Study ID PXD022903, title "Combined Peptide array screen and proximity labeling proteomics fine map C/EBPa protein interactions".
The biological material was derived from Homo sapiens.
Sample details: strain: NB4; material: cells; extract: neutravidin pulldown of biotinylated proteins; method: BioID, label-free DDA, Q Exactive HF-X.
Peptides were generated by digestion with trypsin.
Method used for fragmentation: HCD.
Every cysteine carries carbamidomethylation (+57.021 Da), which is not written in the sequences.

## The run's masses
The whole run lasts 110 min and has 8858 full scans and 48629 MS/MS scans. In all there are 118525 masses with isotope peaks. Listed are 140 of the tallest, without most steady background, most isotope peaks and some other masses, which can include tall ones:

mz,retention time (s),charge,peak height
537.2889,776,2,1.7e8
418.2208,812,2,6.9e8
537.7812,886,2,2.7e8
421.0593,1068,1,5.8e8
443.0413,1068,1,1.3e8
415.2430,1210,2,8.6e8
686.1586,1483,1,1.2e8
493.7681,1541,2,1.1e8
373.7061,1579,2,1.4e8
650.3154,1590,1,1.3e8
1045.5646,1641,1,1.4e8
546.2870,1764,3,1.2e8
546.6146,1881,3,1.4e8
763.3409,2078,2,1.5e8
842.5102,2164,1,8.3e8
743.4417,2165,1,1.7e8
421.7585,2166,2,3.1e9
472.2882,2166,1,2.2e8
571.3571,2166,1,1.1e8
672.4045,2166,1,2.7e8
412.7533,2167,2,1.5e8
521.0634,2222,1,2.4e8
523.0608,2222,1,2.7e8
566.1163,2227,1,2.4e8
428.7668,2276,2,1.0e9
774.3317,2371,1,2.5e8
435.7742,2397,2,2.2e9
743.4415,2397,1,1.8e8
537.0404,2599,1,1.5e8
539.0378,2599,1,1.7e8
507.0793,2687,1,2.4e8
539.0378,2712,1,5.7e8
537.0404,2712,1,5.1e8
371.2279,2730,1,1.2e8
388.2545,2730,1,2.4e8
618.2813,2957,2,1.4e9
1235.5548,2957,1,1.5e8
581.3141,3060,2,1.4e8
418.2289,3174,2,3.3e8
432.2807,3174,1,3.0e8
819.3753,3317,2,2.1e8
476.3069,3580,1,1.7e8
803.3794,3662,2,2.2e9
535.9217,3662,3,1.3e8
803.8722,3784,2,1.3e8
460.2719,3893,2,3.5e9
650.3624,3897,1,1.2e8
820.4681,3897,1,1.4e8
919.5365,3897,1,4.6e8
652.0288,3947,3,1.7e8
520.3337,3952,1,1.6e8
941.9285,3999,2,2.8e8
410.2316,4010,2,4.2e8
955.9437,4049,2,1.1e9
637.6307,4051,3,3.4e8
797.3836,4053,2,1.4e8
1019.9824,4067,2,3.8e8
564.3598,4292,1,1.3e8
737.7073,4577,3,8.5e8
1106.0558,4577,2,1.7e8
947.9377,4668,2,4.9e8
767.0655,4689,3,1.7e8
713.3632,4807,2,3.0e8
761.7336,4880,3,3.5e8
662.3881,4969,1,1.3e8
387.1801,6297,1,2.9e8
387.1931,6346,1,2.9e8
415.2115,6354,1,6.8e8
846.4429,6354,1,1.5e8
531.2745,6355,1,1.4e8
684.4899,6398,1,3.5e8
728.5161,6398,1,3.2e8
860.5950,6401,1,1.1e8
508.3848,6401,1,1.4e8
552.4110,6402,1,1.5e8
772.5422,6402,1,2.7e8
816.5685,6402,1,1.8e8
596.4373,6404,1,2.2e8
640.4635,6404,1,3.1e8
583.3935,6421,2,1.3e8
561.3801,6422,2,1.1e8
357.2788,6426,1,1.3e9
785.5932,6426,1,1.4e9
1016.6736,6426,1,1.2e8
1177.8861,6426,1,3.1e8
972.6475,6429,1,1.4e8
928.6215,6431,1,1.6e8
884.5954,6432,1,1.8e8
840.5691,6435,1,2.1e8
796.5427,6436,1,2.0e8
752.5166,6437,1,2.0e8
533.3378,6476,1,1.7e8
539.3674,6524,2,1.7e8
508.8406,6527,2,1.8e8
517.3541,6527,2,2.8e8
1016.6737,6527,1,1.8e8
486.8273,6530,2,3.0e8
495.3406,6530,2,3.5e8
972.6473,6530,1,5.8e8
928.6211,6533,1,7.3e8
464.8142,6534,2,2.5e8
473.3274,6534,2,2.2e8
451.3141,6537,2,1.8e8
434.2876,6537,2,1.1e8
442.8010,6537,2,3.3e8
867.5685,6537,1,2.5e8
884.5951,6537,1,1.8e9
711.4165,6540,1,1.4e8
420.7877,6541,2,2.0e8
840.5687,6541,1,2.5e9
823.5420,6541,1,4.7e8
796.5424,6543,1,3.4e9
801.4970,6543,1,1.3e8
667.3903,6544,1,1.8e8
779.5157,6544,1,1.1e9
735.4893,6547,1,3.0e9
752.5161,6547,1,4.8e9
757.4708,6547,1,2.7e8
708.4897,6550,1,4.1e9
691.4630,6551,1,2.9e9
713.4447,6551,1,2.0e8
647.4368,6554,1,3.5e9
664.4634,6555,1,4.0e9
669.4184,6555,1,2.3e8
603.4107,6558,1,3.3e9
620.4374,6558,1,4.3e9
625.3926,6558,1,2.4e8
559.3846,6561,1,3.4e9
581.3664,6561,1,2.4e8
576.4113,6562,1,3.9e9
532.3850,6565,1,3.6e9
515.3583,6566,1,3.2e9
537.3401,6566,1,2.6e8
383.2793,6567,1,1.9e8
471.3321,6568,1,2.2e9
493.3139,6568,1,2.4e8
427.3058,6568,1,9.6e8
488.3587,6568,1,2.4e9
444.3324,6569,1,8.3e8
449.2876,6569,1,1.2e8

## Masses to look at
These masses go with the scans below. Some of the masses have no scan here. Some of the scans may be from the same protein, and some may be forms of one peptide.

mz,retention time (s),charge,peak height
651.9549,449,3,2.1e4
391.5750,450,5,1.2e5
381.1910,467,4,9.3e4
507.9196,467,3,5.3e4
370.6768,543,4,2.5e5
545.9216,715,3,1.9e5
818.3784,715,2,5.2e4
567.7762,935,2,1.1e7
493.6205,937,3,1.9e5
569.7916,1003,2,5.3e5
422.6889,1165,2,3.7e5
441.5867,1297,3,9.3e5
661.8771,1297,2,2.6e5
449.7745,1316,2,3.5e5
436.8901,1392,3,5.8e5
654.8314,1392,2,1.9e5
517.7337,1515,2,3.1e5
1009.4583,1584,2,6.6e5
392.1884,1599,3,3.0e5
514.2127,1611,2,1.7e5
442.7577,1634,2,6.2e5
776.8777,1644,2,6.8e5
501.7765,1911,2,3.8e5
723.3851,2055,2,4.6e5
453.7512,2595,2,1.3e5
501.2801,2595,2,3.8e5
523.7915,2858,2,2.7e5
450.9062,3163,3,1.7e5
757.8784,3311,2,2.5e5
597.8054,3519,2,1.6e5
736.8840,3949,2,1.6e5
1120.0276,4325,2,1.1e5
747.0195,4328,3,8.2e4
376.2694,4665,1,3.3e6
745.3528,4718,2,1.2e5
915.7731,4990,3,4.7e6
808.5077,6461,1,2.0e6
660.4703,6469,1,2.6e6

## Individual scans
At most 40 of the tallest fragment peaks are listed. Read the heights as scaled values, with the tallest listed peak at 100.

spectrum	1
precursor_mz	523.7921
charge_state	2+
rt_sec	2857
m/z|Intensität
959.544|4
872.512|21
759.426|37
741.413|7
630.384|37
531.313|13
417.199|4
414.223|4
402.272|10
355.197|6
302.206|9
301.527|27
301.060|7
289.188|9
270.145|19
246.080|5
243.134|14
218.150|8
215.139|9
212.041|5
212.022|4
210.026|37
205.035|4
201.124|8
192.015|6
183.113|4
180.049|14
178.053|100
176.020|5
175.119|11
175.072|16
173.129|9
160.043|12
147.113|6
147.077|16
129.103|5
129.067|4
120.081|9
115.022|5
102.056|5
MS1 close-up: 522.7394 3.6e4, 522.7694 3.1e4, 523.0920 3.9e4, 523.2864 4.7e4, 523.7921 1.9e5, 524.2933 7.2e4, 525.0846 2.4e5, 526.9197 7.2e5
Peptide candidates: {"SSLEVELAAK": 0.99}
From: Homeobox protein cut-like 1 (CUX1, P39880)
Interpreted peaks: 102.056 imm. E, 129.103 y1-H2O, 147.077 a2, 147.113 y1, 175.072 b2, 201.124 y2-NH3, 215.139 internal LE-CO, 218.150 y2, 243.134 internal LE, 270.145 b3-H2O, 289.188 y3, 402.272 y4, 417.199 b4, 531.313 y5, 630.384 y6, 741.413 y7-H2O, 759.426 y7, 872.512 y8, 959.544 y9

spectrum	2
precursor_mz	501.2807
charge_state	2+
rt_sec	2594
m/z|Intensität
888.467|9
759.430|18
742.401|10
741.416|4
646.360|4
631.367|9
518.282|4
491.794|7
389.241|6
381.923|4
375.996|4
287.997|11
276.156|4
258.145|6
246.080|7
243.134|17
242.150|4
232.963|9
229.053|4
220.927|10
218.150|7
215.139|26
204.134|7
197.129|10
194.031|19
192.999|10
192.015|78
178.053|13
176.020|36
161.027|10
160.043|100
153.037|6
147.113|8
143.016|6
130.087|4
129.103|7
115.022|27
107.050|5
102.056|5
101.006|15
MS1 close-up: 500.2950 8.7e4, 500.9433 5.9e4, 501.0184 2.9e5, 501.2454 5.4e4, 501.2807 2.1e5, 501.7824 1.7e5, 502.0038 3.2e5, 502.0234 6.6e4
Peptide candidates: {"LEQLELEK": 0.99}
From: Protein FAM107B (FAM107B, Q9H098)
Interpreted peaks: 102.056 imm. E, 129.103 y1-H2O, 130.087 y1-NH3, 147.113 y1, 215.139 a2, 243.134 b2, 258.145 y2-H2O, 276.156 y2, 389.241 y3, 518.282 y4, 631.367 y5, 741.416 y6-H2O, 742.401 y6-NH3, 759.430 y6, 888.467 y7

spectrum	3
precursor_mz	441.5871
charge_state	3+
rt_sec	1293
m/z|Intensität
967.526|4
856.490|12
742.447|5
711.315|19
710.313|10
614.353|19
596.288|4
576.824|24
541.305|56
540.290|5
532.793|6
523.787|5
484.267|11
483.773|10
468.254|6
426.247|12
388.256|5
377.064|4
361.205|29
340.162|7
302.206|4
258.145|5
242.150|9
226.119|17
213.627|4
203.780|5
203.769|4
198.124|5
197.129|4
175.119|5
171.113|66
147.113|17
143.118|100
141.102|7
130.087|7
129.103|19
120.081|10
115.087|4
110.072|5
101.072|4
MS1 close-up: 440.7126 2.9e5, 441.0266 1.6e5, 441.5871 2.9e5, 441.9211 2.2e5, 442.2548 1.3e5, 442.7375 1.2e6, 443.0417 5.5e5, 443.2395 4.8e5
Peptide candidates: {"GLAPQNKPELQK": 0.99}
From: Protein FAM107B (FAM107B, Q9H098)
Interpreted peaks: 101.072 imm. Q, 129.103 y1-H2O, 130.087 y1-NH3, 143.118 a2, 147.113 y1, 171.113 b2, 198.124 internal PQ-CO, 226.119 internal PQ, 242.150 b3, 258.145 y2-NH3, 340.162 internal PQN, 361.205 y9+++, 388.256 y3, 468.254 b9++, 483.773 y8-H2O++, 484.267 y8-NH3++, 532.793 y9-NH3++, 541.305 y9++, 576.824 y10++, 614.353 y5, 742.447 y6, 856.490 y7, 967.526 y8-NH3

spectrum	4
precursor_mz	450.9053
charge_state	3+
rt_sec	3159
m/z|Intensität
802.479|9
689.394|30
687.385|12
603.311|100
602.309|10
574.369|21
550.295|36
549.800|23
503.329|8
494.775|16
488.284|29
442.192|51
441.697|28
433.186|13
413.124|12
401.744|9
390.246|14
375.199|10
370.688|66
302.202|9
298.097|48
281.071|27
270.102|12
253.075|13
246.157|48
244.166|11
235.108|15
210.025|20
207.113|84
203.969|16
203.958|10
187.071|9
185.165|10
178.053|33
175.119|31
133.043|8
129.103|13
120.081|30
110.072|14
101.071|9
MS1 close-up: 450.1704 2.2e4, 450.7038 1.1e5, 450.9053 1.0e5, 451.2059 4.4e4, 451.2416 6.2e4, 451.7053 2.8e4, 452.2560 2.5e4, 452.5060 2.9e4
Peptide candidates: {"SFQGEIDALSKR": 0.99}
From: Homeobox protein cut-like 1 (CUX1, P39880)
Interpreted peaks: 101.071 imm. Q, 120.081 imm. F, 175.119 y1, 207.113 a2, 235.108 b2, 390.246 y3, 401.744 y7++, 494.775 y9++, 503.329 y4, 549.800 y10-H2O++, 550.295 y10-NH3++, 574.369 y5, 689.394 y6, 802.479 y7

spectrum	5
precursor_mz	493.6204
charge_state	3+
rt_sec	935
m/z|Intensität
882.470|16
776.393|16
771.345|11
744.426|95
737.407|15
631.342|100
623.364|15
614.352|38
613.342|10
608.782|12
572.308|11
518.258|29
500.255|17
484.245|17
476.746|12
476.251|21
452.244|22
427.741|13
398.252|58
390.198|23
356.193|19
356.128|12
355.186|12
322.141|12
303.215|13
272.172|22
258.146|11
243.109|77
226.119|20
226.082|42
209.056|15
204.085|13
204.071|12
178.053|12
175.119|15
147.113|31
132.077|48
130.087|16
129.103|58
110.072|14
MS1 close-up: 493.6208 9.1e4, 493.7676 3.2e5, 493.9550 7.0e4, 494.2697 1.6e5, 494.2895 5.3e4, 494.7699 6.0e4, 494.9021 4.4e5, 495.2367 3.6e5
Relative to scan 3, this peptide measures about 156.10 Da heavier. Recurring here: that scan's y1 and y5. Shifted by that mass: that scan's b3 to 398.252 (b4 here).
Peptide candidates: {"RGLAPQNKPELQK": 0.90}
From: Protein FAM107B (FAM107B, Q9H098)
Interpreted peaks: 129.103 y1-H2O, 130.087 y1-NH3, 147.113 y1, 258.146 y2-NH3, 398.252 b4, 614.352 y5, 623.364 b6, 737.407 b7

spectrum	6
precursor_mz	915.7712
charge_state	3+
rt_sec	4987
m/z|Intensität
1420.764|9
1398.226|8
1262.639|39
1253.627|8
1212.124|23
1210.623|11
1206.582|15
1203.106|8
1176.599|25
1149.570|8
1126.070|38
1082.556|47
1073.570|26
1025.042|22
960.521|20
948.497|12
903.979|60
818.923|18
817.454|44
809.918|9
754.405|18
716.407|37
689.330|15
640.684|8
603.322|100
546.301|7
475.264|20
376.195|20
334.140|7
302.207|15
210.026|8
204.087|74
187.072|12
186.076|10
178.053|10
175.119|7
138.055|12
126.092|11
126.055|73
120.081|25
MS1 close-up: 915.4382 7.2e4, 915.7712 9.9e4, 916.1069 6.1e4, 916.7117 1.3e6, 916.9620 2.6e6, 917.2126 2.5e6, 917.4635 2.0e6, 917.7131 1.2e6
Peptide candidates: unassigned

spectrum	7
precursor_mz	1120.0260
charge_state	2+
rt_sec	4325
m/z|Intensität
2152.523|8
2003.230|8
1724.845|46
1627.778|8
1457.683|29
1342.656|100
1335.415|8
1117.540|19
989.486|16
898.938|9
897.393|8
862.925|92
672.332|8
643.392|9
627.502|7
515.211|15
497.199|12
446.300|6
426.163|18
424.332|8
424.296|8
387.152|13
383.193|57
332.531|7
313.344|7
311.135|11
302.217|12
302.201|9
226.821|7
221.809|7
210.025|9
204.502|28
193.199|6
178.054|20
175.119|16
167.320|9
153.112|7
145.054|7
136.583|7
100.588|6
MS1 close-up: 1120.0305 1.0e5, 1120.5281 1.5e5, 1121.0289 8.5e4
Peptide candidates: {"EAQDAPGLDPQGAADCAQGVLR": 0.90}
From: Homeobox protein cut-like 1 (CUX1, P39880)
Interpreted peaks: 175.119 y1, 311.135 b3-H2O, 383.193 internal PGLD, 426.163 b4-H2O, 497.199 b5-H2O, 515.211 b5, 643.392 y6, 862.925 y17++, 897.393 b9, 989.486 y9, 1117.540 y11, 1342.656 y13, 1457.683 y14, 1627.778 y16, 1724.845 y17

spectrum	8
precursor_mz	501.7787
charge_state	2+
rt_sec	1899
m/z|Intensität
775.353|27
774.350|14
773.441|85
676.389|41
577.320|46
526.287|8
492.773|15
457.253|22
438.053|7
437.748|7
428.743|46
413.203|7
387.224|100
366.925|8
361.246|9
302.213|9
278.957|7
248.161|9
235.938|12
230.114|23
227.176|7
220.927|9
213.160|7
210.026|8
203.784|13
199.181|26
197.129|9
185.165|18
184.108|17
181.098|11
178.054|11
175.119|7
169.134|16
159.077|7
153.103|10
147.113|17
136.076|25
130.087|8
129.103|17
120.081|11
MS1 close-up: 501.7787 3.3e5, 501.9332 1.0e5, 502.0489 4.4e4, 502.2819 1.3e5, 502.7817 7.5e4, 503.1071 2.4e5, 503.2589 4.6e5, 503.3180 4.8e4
Peptide candidates: {"AGTPVSELTK": 0.99}
From: NEDD4-binding protein 1 (N4BP1, O75113)
Interpreted peaks: 129.103 y1-H2O, 130.087 y1-NH3, 147.113 y1, 159.077 internal GT, 169.134 internal PV-CO, 197.129 internal PV, 230.114 b3, 248.161 y2, 361.246 y3, 387.224 y7++, 413.203 internal PVSE, 428.743 y8-H2O++, 437.748 y8++, 457.253 y9-H2O++, 492.773 p-H2O++, 526.287 internal PVSEL, 577.320 y5, 676.389 y6, 773.441 y7

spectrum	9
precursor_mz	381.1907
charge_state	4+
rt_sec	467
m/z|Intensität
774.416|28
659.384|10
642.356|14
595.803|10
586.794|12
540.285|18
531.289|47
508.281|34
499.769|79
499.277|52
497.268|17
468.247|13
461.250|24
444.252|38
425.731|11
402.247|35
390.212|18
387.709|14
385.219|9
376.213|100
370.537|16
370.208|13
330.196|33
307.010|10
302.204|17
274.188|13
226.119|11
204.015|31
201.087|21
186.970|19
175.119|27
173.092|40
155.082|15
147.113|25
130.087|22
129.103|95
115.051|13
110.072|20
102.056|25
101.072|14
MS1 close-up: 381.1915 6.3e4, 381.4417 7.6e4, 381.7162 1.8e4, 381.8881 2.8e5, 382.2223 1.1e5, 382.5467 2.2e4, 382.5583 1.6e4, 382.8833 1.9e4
Peptide candidates: {"AEGGQSAAAHSAHTVK": 0.90}
From: Deubiquitinating protein VCPIP1 (VCPIP1, Q96JH7)
Interpreted peaks: 101.072 imm. Q, 102.056 imm. E, 110.072 imm. H, 129.103 y1-H2O, 130.087 y1-NH3, 147.113 y1, 173.092 a2, 201.087 b2, 390.212 y7++, 425.731 y8++, 461.250 y9++, 540.285 y11++, 595.803 y12-NH3++, 642.356 y6
Probably co-isolated: KQLDKEQVR (3+, m/z 381.89): 175.119 y1, 274.188 y2, 402.247 y3, 531.289 y4, 659.384 y5, 774.416 y6

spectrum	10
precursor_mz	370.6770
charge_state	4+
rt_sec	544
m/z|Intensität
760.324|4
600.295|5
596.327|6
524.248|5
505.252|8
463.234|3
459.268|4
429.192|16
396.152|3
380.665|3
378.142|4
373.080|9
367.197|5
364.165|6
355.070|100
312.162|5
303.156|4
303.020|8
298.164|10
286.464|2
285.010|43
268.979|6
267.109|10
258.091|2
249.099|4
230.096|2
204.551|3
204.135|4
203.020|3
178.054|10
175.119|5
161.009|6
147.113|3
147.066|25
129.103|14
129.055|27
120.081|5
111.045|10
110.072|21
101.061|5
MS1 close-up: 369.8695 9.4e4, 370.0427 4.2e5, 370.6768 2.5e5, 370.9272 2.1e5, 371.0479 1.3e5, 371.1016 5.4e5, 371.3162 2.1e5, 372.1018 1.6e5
Peptide candidates: {"HEEKVPCHVCGK": 0.99}
From: Myc-associated zinc finger protein (MAZ, P56270)
Interpreted peaks: 110.072 imm. H, 129.103 y1-H2O, 147.113 y1, 204.135 y2, 249.099 b2-H2O, 267.109 b2, 286.464 y7+++, 303.156 b5-H2O++, 312.162 b5++, 364.165 y3, 378.142 b3-H2O, 380.665 y6++, 396.152 b3, 429.192 y7++, 463.234 y4, 524.248 b4, 600.295 y5, 760.324 y6

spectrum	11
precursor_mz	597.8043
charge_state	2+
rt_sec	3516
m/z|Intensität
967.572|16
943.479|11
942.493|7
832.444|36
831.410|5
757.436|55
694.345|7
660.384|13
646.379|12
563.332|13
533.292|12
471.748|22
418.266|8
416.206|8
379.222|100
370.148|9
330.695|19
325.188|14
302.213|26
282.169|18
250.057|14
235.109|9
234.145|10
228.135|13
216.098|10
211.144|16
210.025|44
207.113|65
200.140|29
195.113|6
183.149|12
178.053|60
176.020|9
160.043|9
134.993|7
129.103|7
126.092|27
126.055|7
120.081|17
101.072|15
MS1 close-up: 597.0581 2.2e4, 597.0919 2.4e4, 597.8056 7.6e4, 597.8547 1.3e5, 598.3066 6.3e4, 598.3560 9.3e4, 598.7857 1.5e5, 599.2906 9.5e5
Against scan 4, the neutral mass is about 156.10 Da lighter. Recurring here: scan 4's b2. Moved by the same mass: that scan's y3 to 234.145 (y2 here), y5 to 418.266 (y4 here), y6 to 533.292 (y5 here), y7 to 646.379 (y6 here).
Peptide candidates: {"SFQGEIDALSK": 0.99}
From: Homeobox protein cut-like 1 (CUX1, P39880)
Interpreted peaks: 101.072 imm. Q, 120.081 imm. F, 129.103 y1-H2O, 207.113 a2, 234.145 y2, 235.109 b2, 418.266 y4, 471.748 y9-H2O++, 533.292 y5, 646.379 y6, 832.444 y8, 942.493 y9-H2O, 943.479 y9-NH3

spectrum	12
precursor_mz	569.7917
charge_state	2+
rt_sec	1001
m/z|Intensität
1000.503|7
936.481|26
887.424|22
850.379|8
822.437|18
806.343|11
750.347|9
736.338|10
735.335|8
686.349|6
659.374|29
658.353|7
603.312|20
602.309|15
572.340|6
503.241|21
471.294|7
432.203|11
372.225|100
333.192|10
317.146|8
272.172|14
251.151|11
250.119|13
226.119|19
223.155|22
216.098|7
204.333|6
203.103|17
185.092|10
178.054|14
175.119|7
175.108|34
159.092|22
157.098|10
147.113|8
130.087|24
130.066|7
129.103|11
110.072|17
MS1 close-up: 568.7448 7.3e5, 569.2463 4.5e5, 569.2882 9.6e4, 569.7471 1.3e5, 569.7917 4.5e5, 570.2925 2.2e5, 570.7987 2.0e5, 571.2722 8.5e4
Peptide candidates: {"TTNYSTVPQK": 0.99}
From: Zinc finger CCCH domain-containing protein 14 (ZC3H14, Q6PJT7)
Interpreted peaks: 129.103 y1-H2O, 130.087 y1-NH3, 147.113 y1, 175.108 a2, 185.092 b2-H2O, 203.103 b2, 216.098 internal TN, 226.119 internal PQ, 317.146 b3, 372.225 y3, 471.294 y4, 572.340 y5, 659.374 y6, 822.437 y7, 936.481 y8

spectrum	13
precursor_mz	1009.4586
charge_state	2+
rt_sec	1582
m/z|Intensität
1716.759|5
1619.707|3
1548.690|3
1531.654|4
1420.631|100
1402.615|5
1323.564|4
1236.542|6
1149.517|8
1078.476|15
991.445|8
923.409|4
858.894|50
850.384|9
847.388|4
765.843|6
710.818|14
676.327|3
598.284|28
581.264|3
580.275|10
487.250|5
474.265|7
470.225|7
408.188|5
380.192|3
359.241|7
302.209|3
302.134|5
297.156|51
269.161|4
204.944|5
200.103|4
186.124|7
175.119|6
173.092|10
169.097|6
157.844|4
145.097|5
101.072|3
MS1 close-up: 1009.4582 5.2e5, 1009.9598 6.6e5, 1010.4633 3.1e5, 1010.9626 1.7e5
Peptide candidates: {"TAEPAQPSSASGSGNSDDAIR": 0.99}
From: Homeobox protein cut-like 1 (CUX1, P39880)
Interpreted peaks: 101.072 imm. Q, 145.097 a2, 169.097 internal PA, 173.092 b2, 175.119 y1, 200.103 internal AQ, 297.156 internal PAQ, 302.134 b3, 359.241 y3, 470.225 b5, 474.265 y4, 580.275 b6-H2O, 598.284 b6, 676.327 y6, 710.818 y15++, 765.843 y16-H2O++, 847.388 y8, 850.384 y18-NH3++, 858.894 y18++, 923.409 y19++, 991.445 y10, 1078.476 y11, 1149.517 y12, 1236.542 y13, 1402.615 y15-H2O, 1420.631 y15, 1531.654 y16-NH3, 1548.690 y16

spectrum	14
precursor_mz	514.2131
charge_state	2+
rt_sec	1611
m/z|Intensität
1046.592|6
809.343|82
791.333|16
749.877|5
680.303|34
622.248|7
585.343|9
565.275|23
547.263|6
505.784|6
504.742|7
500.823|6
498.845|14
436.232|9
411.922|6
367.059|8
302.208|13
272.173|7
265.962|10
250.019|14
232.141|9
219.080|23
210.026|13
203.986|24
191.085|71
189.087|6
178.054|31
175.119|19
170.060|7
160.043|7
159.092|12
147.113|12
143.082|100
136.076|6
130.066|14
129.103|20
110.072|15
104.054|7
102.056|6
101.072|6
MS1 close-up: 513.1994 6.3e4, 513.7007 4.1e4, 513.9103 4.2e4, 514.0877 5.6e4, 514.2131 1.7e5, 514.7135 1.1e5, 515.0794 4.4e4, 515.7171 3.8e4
Peptide candidates: {"SMEDENFR": 0.99}
From: Zinc finger CCCH domain-containing protein 14 (ZC3H14, Q6PJT7)
Interpreted peaks: 102.056 imm. E, 104.054 imm. M, 175.119 y1, 191.085 a2, 219.080 b2, 436.232 y3, 547.263 y4-H2O, 565.275 y4, 680.303 y5, 791.333 y6-H2O, 809.343 y6

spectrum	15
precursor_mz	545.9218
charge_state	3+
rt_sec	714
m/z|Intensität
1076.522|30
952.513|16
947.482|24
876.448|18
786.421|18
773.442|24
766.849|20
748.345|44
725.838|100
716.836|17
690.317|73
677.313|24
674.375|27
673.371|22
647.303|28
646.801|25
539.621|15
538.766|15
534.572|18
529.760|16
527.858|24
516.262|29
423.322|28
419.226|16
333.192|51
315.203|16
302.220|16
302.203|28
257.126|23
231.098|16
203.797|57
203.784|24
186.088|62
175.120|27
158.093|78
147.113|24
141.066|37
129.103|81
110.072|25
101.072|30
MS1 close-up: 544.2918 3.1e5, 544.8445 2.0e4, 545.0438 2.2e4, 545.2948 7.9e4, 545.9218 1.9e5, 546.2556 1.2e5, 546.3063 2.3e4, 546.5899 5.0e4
Peptide candidates: {"NAASSEEAKAEETGGGK": 0.99}
From: Homeobox protein cut-like 1 (CUX1, P39880)
Interpreted peaks: 129.103 y1-H2O, 147.113 y1, 158.093 a2, 186.088 b2, 231.098 internal ET, 257.126 b3, 419.226 y5, 529.760 y11-H2O++, 538.766 y11++, 646.801 y13++, 647.303 y13++ isotope, 677.313 y7, 690.317 y14++, 716.836 y15-H2O++, 725.838 y15++, 748.345 y8, 876.448 y9, 947.482 y10, 1076.522 y11

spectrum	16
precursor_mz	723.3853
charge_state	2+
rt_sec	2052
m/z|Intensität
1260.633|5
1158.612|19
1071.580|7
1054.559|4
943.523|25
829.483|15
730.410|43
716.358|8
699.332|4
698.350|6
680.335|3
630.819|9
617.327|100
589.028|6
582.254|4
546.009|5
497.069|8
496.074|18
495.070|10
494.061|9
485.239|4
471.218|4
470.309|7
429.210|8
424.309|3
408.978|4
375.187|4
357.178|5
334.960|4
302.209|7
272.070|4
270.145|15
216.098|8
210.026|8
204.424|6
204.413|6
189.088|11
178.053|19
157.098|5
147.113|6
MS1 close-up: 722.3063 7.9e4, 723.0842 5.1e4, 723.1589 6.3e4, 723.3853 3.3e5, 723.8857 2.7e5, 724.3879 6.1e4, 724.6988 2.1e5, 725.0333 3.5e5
Peptide candidates: {"TSVSQNVIPSSAQK": 0.99}
From: Centromere protein C (CENPC, Q03188)
Interpreted peaks: 147.113 y1, 189.088 b2, 216.098 internal SQ, 270.145 b3-H2O, 357.178 b4-H2O, 375.187 b4, 429.210 internal VSQN, 471.218 internal PSSAQ, 485.239 b5-H2O, 617.327 y6, 698.350 b7-H2O, 699.332 b7-NH3, 716.358 b7, 730.410 y7, 829.483 y8, 943.523 y9, 1054.559 y10-NH3, 1071.580 y10, 1158.612 y11

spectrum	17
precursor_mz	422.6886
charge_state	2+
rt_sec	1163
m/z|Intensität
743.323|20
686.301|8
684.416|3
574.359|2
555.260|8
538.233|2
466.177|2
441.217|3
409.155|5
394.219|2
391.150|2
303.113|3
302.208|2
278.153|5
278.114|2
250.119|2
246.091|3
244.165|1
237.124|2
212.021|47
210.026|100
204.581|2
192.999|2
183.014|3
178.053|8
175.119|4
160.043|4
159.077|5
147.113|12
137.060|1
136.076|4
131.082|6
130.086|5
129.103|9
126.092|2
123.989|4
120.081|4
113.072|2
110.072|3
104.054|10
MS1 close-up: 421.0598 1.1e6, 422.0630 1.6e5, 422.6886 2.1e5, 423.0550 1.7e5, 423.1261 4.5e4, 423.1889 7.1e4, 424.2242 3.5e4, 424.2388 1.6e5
Peptide candidates: {"TGMNYMK": 0.99}
From: Cohesin subunit SA-1 (STAG1, Q8WVM7)
Interpreted peaks: 104.054 imm. M, 129.103 y1-H2O, 130.086 y1-NH3, 131.082 a2, 136.076 imm. Y, 147.113 y1, 159.077 b2, 278.153 y2, 303.113 internal GMN, 409.155 internal MNY, 441.217 y3, 466.177 internal GMNY, 538.233 y4-NH3, 555.260 y4, 686.301 y5, 743.323 y6

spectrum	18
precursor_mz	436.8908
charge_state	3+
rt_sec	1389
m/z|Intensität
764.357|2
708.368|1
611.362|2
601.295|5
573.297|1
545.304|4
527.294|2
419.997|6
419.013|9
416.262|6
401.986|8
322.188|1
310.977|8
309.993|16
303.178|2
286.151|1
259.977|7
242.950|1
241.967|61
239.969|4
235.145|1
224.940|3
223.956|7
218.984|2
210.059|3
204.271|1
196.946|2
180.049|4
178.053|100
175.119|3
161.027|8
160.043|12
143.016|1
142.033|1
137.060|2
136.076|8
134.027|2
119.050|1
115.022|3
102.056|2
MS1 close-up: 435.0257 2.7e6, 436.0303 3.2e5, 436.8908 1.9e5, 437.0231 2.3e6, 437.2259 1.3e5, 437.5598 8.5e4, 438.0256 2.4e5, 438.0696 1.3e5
Peptide candidates: {"IRDSEYEIQR": 0.90}
From: Centromere protein C (CENPC, Q03188)
Interpreted peaks: 102.056 imm. E, 136.076 imm. Y, 175.119 y1, 286.151 y2-NH3, 303.178 y2, 416.262 y3, 527.294 y4-H2O, 545.304 y4, 573.297 a5, 601.295 b5, 708.368 y5, 764.357 b6

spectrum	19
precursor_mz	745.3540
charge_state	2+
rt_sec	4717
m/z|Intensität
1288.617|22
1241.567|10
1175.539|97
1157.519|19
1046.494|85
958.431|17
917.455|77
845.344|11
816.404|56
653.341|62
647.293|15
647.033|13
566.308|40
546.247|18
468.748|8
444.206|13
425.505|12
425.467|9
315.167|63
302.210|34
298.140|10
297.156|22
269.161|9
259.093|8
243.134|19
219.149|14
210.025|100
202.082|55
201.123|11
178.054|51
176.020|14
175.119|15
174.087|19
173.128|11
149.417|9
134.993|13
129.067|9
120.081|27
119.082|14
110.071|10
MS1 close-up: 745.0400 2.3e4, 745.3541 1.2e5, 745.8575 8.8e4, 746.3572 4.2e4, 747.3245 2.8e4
Peptide candidates: {"NSLEETYSPFFR": 0.99}
From: Zinc finger CCCH domain-containing protein 14 (ZC3H14, Q6PJT7)
Interpreted peaks: 120.081 imm. F, 173.128 internal SL-CO, 174.087 a2, 175.119 y1, 201.123 internal SL, 202.082 b2, 243.134 internal LE, 259.093 internal EE, 297.156 b3-H2O, 298.140 b3-NH3, 315.167 b3, 444.206 b4, 566.308 y4, 653.341 y5, 816.404 y6, 917.455 y7, 1046.494 y8, 1157.519 y9-H2O, 1175.539 y9, 1288.617 y10

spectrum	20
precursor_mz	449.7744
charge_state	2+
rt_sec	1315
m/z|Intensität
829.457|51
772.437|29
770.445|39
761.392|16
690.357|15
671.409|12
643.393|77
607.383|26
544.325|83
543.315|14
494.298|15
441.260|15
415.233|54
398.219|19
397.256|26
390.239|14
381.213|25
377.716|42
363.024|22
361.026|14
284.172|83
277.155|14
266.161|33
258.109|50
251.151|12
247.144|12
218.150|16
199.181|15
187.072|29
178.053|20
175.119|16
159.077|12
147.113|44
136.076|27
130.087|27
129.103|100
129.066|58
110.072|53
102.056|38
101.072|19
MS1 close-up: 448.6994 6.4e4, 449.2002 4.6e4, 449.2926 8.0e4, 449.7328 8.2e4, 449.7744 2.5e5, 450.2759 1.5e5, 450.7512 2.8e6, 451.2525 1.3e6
Peptide candidates: {"KYIIYAK": 0.99}
From: DNA replication licensing factor MCM2 (MCM2, P49736)
Interpreted peaks: 129.103 y1-H2O, 130.087 y1-NH3, 136.076 imm. Y, 147.113 y1, 218.150 y2, 381.213 y3, 441.260 p-NH3++, 494.298 y4, 607.383 y5, 770.445 y6

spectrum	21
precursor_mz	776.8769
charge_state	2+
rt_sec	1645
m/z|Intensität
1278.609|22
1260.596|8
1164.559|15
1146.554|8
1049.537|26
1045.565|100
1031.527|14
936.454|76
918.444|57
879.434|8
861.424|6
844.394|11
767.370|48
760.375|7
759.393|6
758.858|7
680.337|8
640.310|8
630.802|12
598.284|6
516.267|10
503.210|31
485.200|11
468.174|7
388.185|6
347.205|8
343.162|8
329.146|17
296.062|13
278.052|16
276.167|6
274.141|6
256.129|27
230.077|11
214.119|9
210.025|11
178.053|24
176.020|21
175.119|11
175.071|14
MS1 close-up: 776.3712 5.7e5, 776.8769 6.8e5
Peptide candidates: {"NVDSSGNKSVLM[+15.9949]ER at M+1": 0.45, "none of these": 0.55}
From: Scaffold attachment factor B1 (SAFB, Q15424), if the peptide is right
Interpreted peaks: 175.119 y1, 214.119 b2, 329.146 b3, 485.200 b5-H2O, 503.210 b5, 516.267 y9-H2O++, 767.370 p-H2O++, 1031.527 y9-H2O, 1049.537 y9

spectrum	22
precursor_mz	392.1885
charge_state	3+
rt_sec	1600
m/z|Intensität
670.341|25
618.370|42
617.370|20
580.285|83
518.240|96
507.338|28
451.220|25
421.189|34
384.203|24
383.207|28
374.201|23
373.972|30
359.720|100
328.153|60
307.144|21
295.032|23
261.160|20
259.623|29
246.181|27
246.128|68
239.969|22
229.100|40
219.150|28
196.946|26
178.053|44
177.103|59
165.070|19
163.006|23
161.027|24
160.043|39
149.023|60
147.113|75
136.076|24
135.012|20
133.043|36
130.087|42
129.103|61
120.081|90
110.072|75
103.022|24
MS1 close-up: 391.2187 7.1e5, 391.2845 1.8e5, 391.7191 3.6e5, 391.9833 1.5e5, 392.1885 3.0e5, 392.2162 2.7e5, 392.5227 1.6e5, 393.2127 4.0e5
Peptide candidates: {"CLFVHPNCK": 0.99}
From: Zinc finger CCCH domain-containing protein 14 (ZC3H14, Q6PJT7)
Interpreted peaks: 110.072 imm. H, 120.081 imm. F, 129.103 y1-H2O, 130.087 y1-NH3, 133.043 a1, 147.113 y1, 246.128 a2, 259.623 y4++, 307.144 y2, 328.153 y5++, 384.203 internal FVH, 421.189 b3, 451.220 y7++, 518.240 y4

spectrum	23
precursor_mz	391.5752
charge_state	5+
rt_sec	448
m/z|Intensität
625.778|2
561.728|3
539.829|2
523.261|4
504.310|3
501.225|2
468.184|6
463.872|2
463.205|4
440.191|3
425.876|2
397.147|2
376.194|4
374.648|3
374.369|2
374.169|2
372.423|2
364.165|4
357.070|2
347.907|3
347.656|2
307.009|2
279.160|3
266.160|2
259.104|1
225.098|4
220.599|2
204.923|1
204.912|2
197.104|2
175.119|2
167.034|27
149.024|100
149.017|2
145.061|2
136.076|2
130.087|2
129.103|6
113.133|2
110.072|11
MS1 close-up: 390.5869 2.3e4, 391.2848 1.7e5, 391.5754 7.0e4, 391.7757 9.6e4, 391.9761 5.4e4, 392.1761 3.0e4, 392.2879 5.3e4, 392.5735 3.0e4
Peptide candidates: {"SHDGAVHKPYNCSHCGK": 0.99}
From: Myc-associated zinc finger protein (MAZ, P56270)
Interpreted peaks: 110.072 imm. H, 129.103 y1-H2O, 130.087 y1-NH3, 136.076 imm. Y, 197.104 a2, 225.098 b2, 364.165 y3, 374.169 y16^5, 374.369 y16^5 isotope, 374.648 y6++, 397.147 b4, 440.191 a5, 463.205 y11+++, 468.184 b5, 501.225 y4, 561.728 y9++, 625.778 y10++

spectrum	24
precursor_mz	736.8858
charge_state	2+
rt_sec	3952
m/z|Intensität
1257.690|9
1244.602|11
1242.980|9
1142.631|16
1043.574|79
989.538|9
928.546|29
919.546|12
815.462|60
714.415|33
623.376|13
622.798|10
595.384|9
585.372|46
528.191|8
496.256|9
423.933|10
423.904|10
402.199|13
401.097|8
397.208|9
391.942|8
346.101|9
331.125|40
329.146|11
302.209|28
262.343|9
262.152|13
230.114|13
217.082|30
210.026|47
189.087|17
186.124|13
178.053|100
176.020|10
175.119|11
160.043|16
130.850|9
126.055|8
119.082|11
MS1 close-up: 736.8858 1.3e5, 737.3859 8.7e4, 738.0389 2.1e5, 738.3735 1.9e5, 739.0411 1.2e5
Peptide candidates: {"SENVDLTEPIISR": 0.99}
From: DNA replication licensing factor MCM2 (MCM2, P49736)
Interpreted peaks: 175.119 y1, 189.087 a2, 217.082 b2, 262.152 y2, 329.146 internal NVD, 331.125 b3, 528.191 b5-NH3, 585.372 y5, 714.415 y6, 815.462 y7, 928.546 y8, 1043.574 y9

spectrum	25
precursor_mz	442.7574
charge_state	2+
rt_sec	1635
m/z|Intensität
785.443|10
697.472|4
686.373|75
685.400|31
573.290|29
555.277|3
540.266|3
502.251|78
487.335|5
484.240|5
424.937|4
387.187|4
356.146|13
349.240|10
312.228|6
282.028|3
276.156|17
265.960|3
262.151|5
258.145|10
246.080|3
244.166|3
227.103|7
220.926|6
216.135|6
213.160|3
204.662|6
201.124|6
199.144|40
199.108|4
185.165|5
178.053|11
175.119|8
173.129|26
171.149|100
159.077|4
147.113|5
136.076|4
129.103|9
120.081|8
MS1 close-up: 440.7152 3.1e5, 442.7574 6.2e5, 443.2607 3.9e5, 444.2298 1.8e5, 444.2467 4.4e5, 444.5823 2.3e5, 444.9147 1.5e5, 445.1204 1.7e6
Peptide candidates: {"VVLAPEEK": 0.99}
From: Homeobox protein cut-like 1 (CUX1, P39880) (or a close relative)
Interpreted peaks: 129.103 y1-H2O, 147.113 y1, 171.149 a2, 185.165 internal VL-CO, 199.108 internal PE-CO, 199.144 b2, 213.160 internal VL, 227.103 internal PE, 258.145 y2-H2O, 276.156 y2, 312.228 b3, 356.146 internal PEE, 387.187 y3-H2O, 484.240 y4-H2O, 502.251 y4, 555.277 y5-H2O, 573.290 y5, 686.373 y6, 785.443 y7

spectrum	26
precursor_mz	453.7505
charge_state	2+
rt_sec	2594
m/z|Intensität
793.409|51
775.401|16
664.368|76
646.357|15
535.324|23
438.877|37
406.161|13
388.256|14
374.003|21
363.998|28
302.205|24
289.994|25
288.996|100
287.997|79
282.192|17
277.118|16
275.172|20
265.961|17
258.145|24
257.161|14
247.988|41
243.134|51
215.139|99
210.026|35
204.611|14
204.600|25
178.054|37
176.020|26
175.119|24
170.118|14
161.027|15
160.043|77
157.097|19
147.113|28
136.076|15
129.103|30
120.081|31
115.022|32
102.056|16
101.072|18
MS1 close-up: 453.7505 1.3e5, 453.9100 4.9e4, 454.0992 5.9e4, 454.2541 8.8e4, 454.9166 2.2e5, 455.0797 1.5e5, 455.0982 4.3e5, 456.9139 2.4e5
Peptide candidates: {"LEEFLQK": 0.98}
From: NEDD4-binding protein 1 (N4BP1, O75113) (or a close relative)
Interpreted peaks: 101.072 imm. Q, 102.056 imm. E, 120.081 imm. F, 129.103 y1-H2O, 147.113 y1, 215.139 a2, 243.134 b2, 257.161 y2-H2O, 258.145 y2-NH3, 275.172 y2, 388.256 y3, 406.161 internal EEF, 535.324 y4, 646.357 y5-H2O, 664.368 y5, 775.401 y6-H2O, 793.409 y6

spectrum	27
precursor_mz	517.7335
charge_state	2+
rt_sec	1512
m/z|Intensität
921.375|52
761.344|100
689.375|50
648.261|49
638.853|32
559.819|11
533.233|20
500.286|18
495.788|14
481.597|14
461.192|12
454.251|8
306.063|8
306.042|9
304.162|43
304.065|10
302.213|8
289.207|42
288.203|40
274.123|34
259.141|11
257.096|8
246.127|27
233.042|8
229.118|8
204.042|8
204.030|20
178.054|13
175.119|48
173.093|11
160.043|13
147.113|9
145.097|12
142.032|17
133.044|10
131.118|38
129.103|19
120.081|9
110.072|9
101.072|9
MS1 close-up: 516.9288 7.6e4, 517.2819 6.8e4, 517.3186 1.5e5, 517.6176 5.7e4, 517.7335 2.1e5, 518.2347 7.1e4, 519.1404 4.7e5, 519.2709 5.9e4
Peptide candidates: {"ICLDNDER": 0.99}
From: Centromere protein C (CENPC, Q03188)
Interpreted peaks: 133.044 imm. C(cam), 175.119 y1, 229.118 internal LD, 246.127 a2, 274.123 b2, 304.162 y2, 461.192 y7++, 533.233 y4, 648.261 y5, 761.344 y6, 921.375 y7

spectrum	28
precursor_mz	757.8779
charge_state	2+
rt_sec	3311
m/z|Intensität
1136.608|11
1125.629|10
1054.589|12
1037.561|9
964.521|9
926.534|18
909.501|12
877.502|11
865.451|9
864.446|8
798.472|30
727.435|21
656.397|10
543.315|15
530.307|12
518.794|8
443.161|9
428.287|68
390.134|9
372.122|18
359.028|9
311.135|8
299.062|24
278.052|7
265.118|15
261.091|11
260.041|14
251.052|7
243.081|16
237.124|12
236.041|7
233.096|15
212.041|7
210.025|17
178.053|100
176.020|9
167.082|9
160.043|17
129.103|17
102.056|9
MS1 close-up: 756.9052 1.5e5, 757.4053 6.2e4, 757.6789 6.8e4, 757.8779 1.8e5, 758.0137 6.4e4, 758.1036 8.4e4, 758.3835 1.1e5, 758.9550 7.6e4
Peptide candidates: {"EMEAQQAALDPALK": 0.99}
From: Homeobox protein cut-like 1 (CUX1, P39880)
Interpreted peaks: 102.056 a1, 129.103 y1-H2O, 233.096 a2, 243.081 b2-H2O, 261.091 b2, 372.122 b3-H2O, 390.134 b3, 428.287 y4, 443.161 b4-H2O, 518.794 y10-H2O++, 543.315 y5, 656.397 y6, 727.435 y7, 798.472 y8, 909.501 y9-NH3, 926.534 y9, 1037.561 y10-NH3, 1054.589 y10, 1125.629 y11

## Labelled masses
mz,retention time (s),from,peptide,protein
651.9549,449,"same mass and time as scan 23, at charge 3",SHDGAVHKPYNCSHCGK,MAZ
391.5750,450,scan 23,SHDGAVHKPYNCSHCGK,MAZ
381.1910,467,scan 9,AEGGQSAAAHSAHTVK,VCPIP1
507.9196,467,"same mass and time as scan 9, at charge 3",AEGGQSAAAHSAHTVK,VCPIP1
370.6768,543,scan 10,HEEKVPCHVCGK,MAZ
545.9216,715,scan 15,NAASSEEAKAEETGGGK,CUX1
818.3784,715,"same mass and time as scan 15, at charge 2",NAASSEEAKAEETGGGK,CUX1
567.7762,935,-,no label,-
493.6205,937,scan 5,RGLAPQNKPELQK,FAM107B
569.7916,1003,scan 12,TTNYSTVPQK,ZC3H14
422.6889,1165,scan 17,TGMNYMK,STAG1
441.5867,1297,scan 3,GLAPQNKPELQK,FAM107B
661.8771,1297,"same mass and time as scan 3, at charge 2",GLAPQNKPELQK,FAM107B
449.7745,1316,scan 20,KYIIYAK,MCM2
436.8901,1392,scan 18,IRDSEYEIQR,CENPC
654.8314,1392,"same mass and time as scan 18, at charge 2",IRDSEYEIQR,CENPC
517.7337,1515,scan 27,ICLDNDER,CENPC
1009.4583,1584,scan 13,TAEPAQPSSASGSGNSDDAIR,CUX1
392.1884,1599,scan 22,CLFVHPNCK,ZC3H14
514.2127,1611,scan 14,SMEDENFR,ZC3H14
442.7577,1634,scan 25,VVLAPEEK,CUX1 (or a close relative)
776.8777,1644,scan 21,NVDSSGNKSVLM[+15.9949]ER at M+1 (only a guess),"SAFB, if the peptide is right"
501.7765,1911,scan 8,AGTPVSELTK,N4BP1
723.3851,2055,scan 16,TSVSQNVIPSSAQK,CENPC
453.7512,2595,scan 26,LEEFLQK,N4BP1 (or a close relative)
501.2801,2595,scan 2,LEQLELEK,FAM107B
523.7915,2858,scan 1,SSLEVELAAK,CUX1
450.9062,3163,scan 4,SFQGEIDALSKR,CUX1
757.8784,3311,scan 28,EMEAQQAALDPALK,CUX1
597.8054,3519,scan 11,SFQGEIDALSK,CUX1
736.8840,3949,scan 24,SENVDLTEPIISR,MCM2
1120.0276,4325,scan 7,EAQDAPGLDPQGAADCAQGVLR,CUX1
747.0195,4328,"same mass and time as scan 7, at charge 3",EAQDAPGLDPQGAADCAQGVLR,CUX1
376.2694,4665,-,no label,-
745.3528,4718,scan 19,NSLEETYSPFFR,ZC3H14
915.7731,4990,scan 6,no label,-
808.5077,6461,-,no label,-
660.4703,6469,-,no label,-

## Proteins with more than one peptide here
- Scans 1, 4, 7, 11, 13, 15, 25 and 28: 8 peptides of Homeobox protein cut-like 1 (CUX1, P39880). These scans cover residues 59-70, 286-295, 687-707, 716-729, 787-808, 834-850 and 1249-1256 of its 1505 residues. 1 of the peptides could also come from a close relative.
- Scans 2, 3 and 5: 3 peptides of Protein FAM107B (FAM107B, Q9H098). These scans cover residues 43-55 and 91-98 of its 131 residues.
- Scans 8 and 26: 2 peptides of NEDD4-binding protein 1 (N4BP1, O75113). These scans cover residues 240-249 and 767-773 of its 896 residues. 1 of the peptides could also come from a close relative.
- Scans 10 and 23: 2 peptides of Myc-associated zinc finger protein (MAZ, P56270). These scans cover residues 328-344 and 388-399 of its 477 residues.
- Scans 12, 14, 19 and 22: 4 peptides of Zinc finger CCCH domain-containing protein 14 (ZC3H14, Q6PJT7). These scans cover residues 267-278, 285-292, 369-378 and 634-642 of its 736 residues.
- Scans 16, 18 and 27: 3 peptides of Centromere protein C (CENPC, Q03188). These scans cover residues 167-180, 247-256 and 799-806 of its 943 residues.
- Scans 20 and 24: 2 peptides of DNA replication licensing factor MCM2 (MCM2, P49736). These scans cover residues 644-656 and 722-728 of its 904 residues.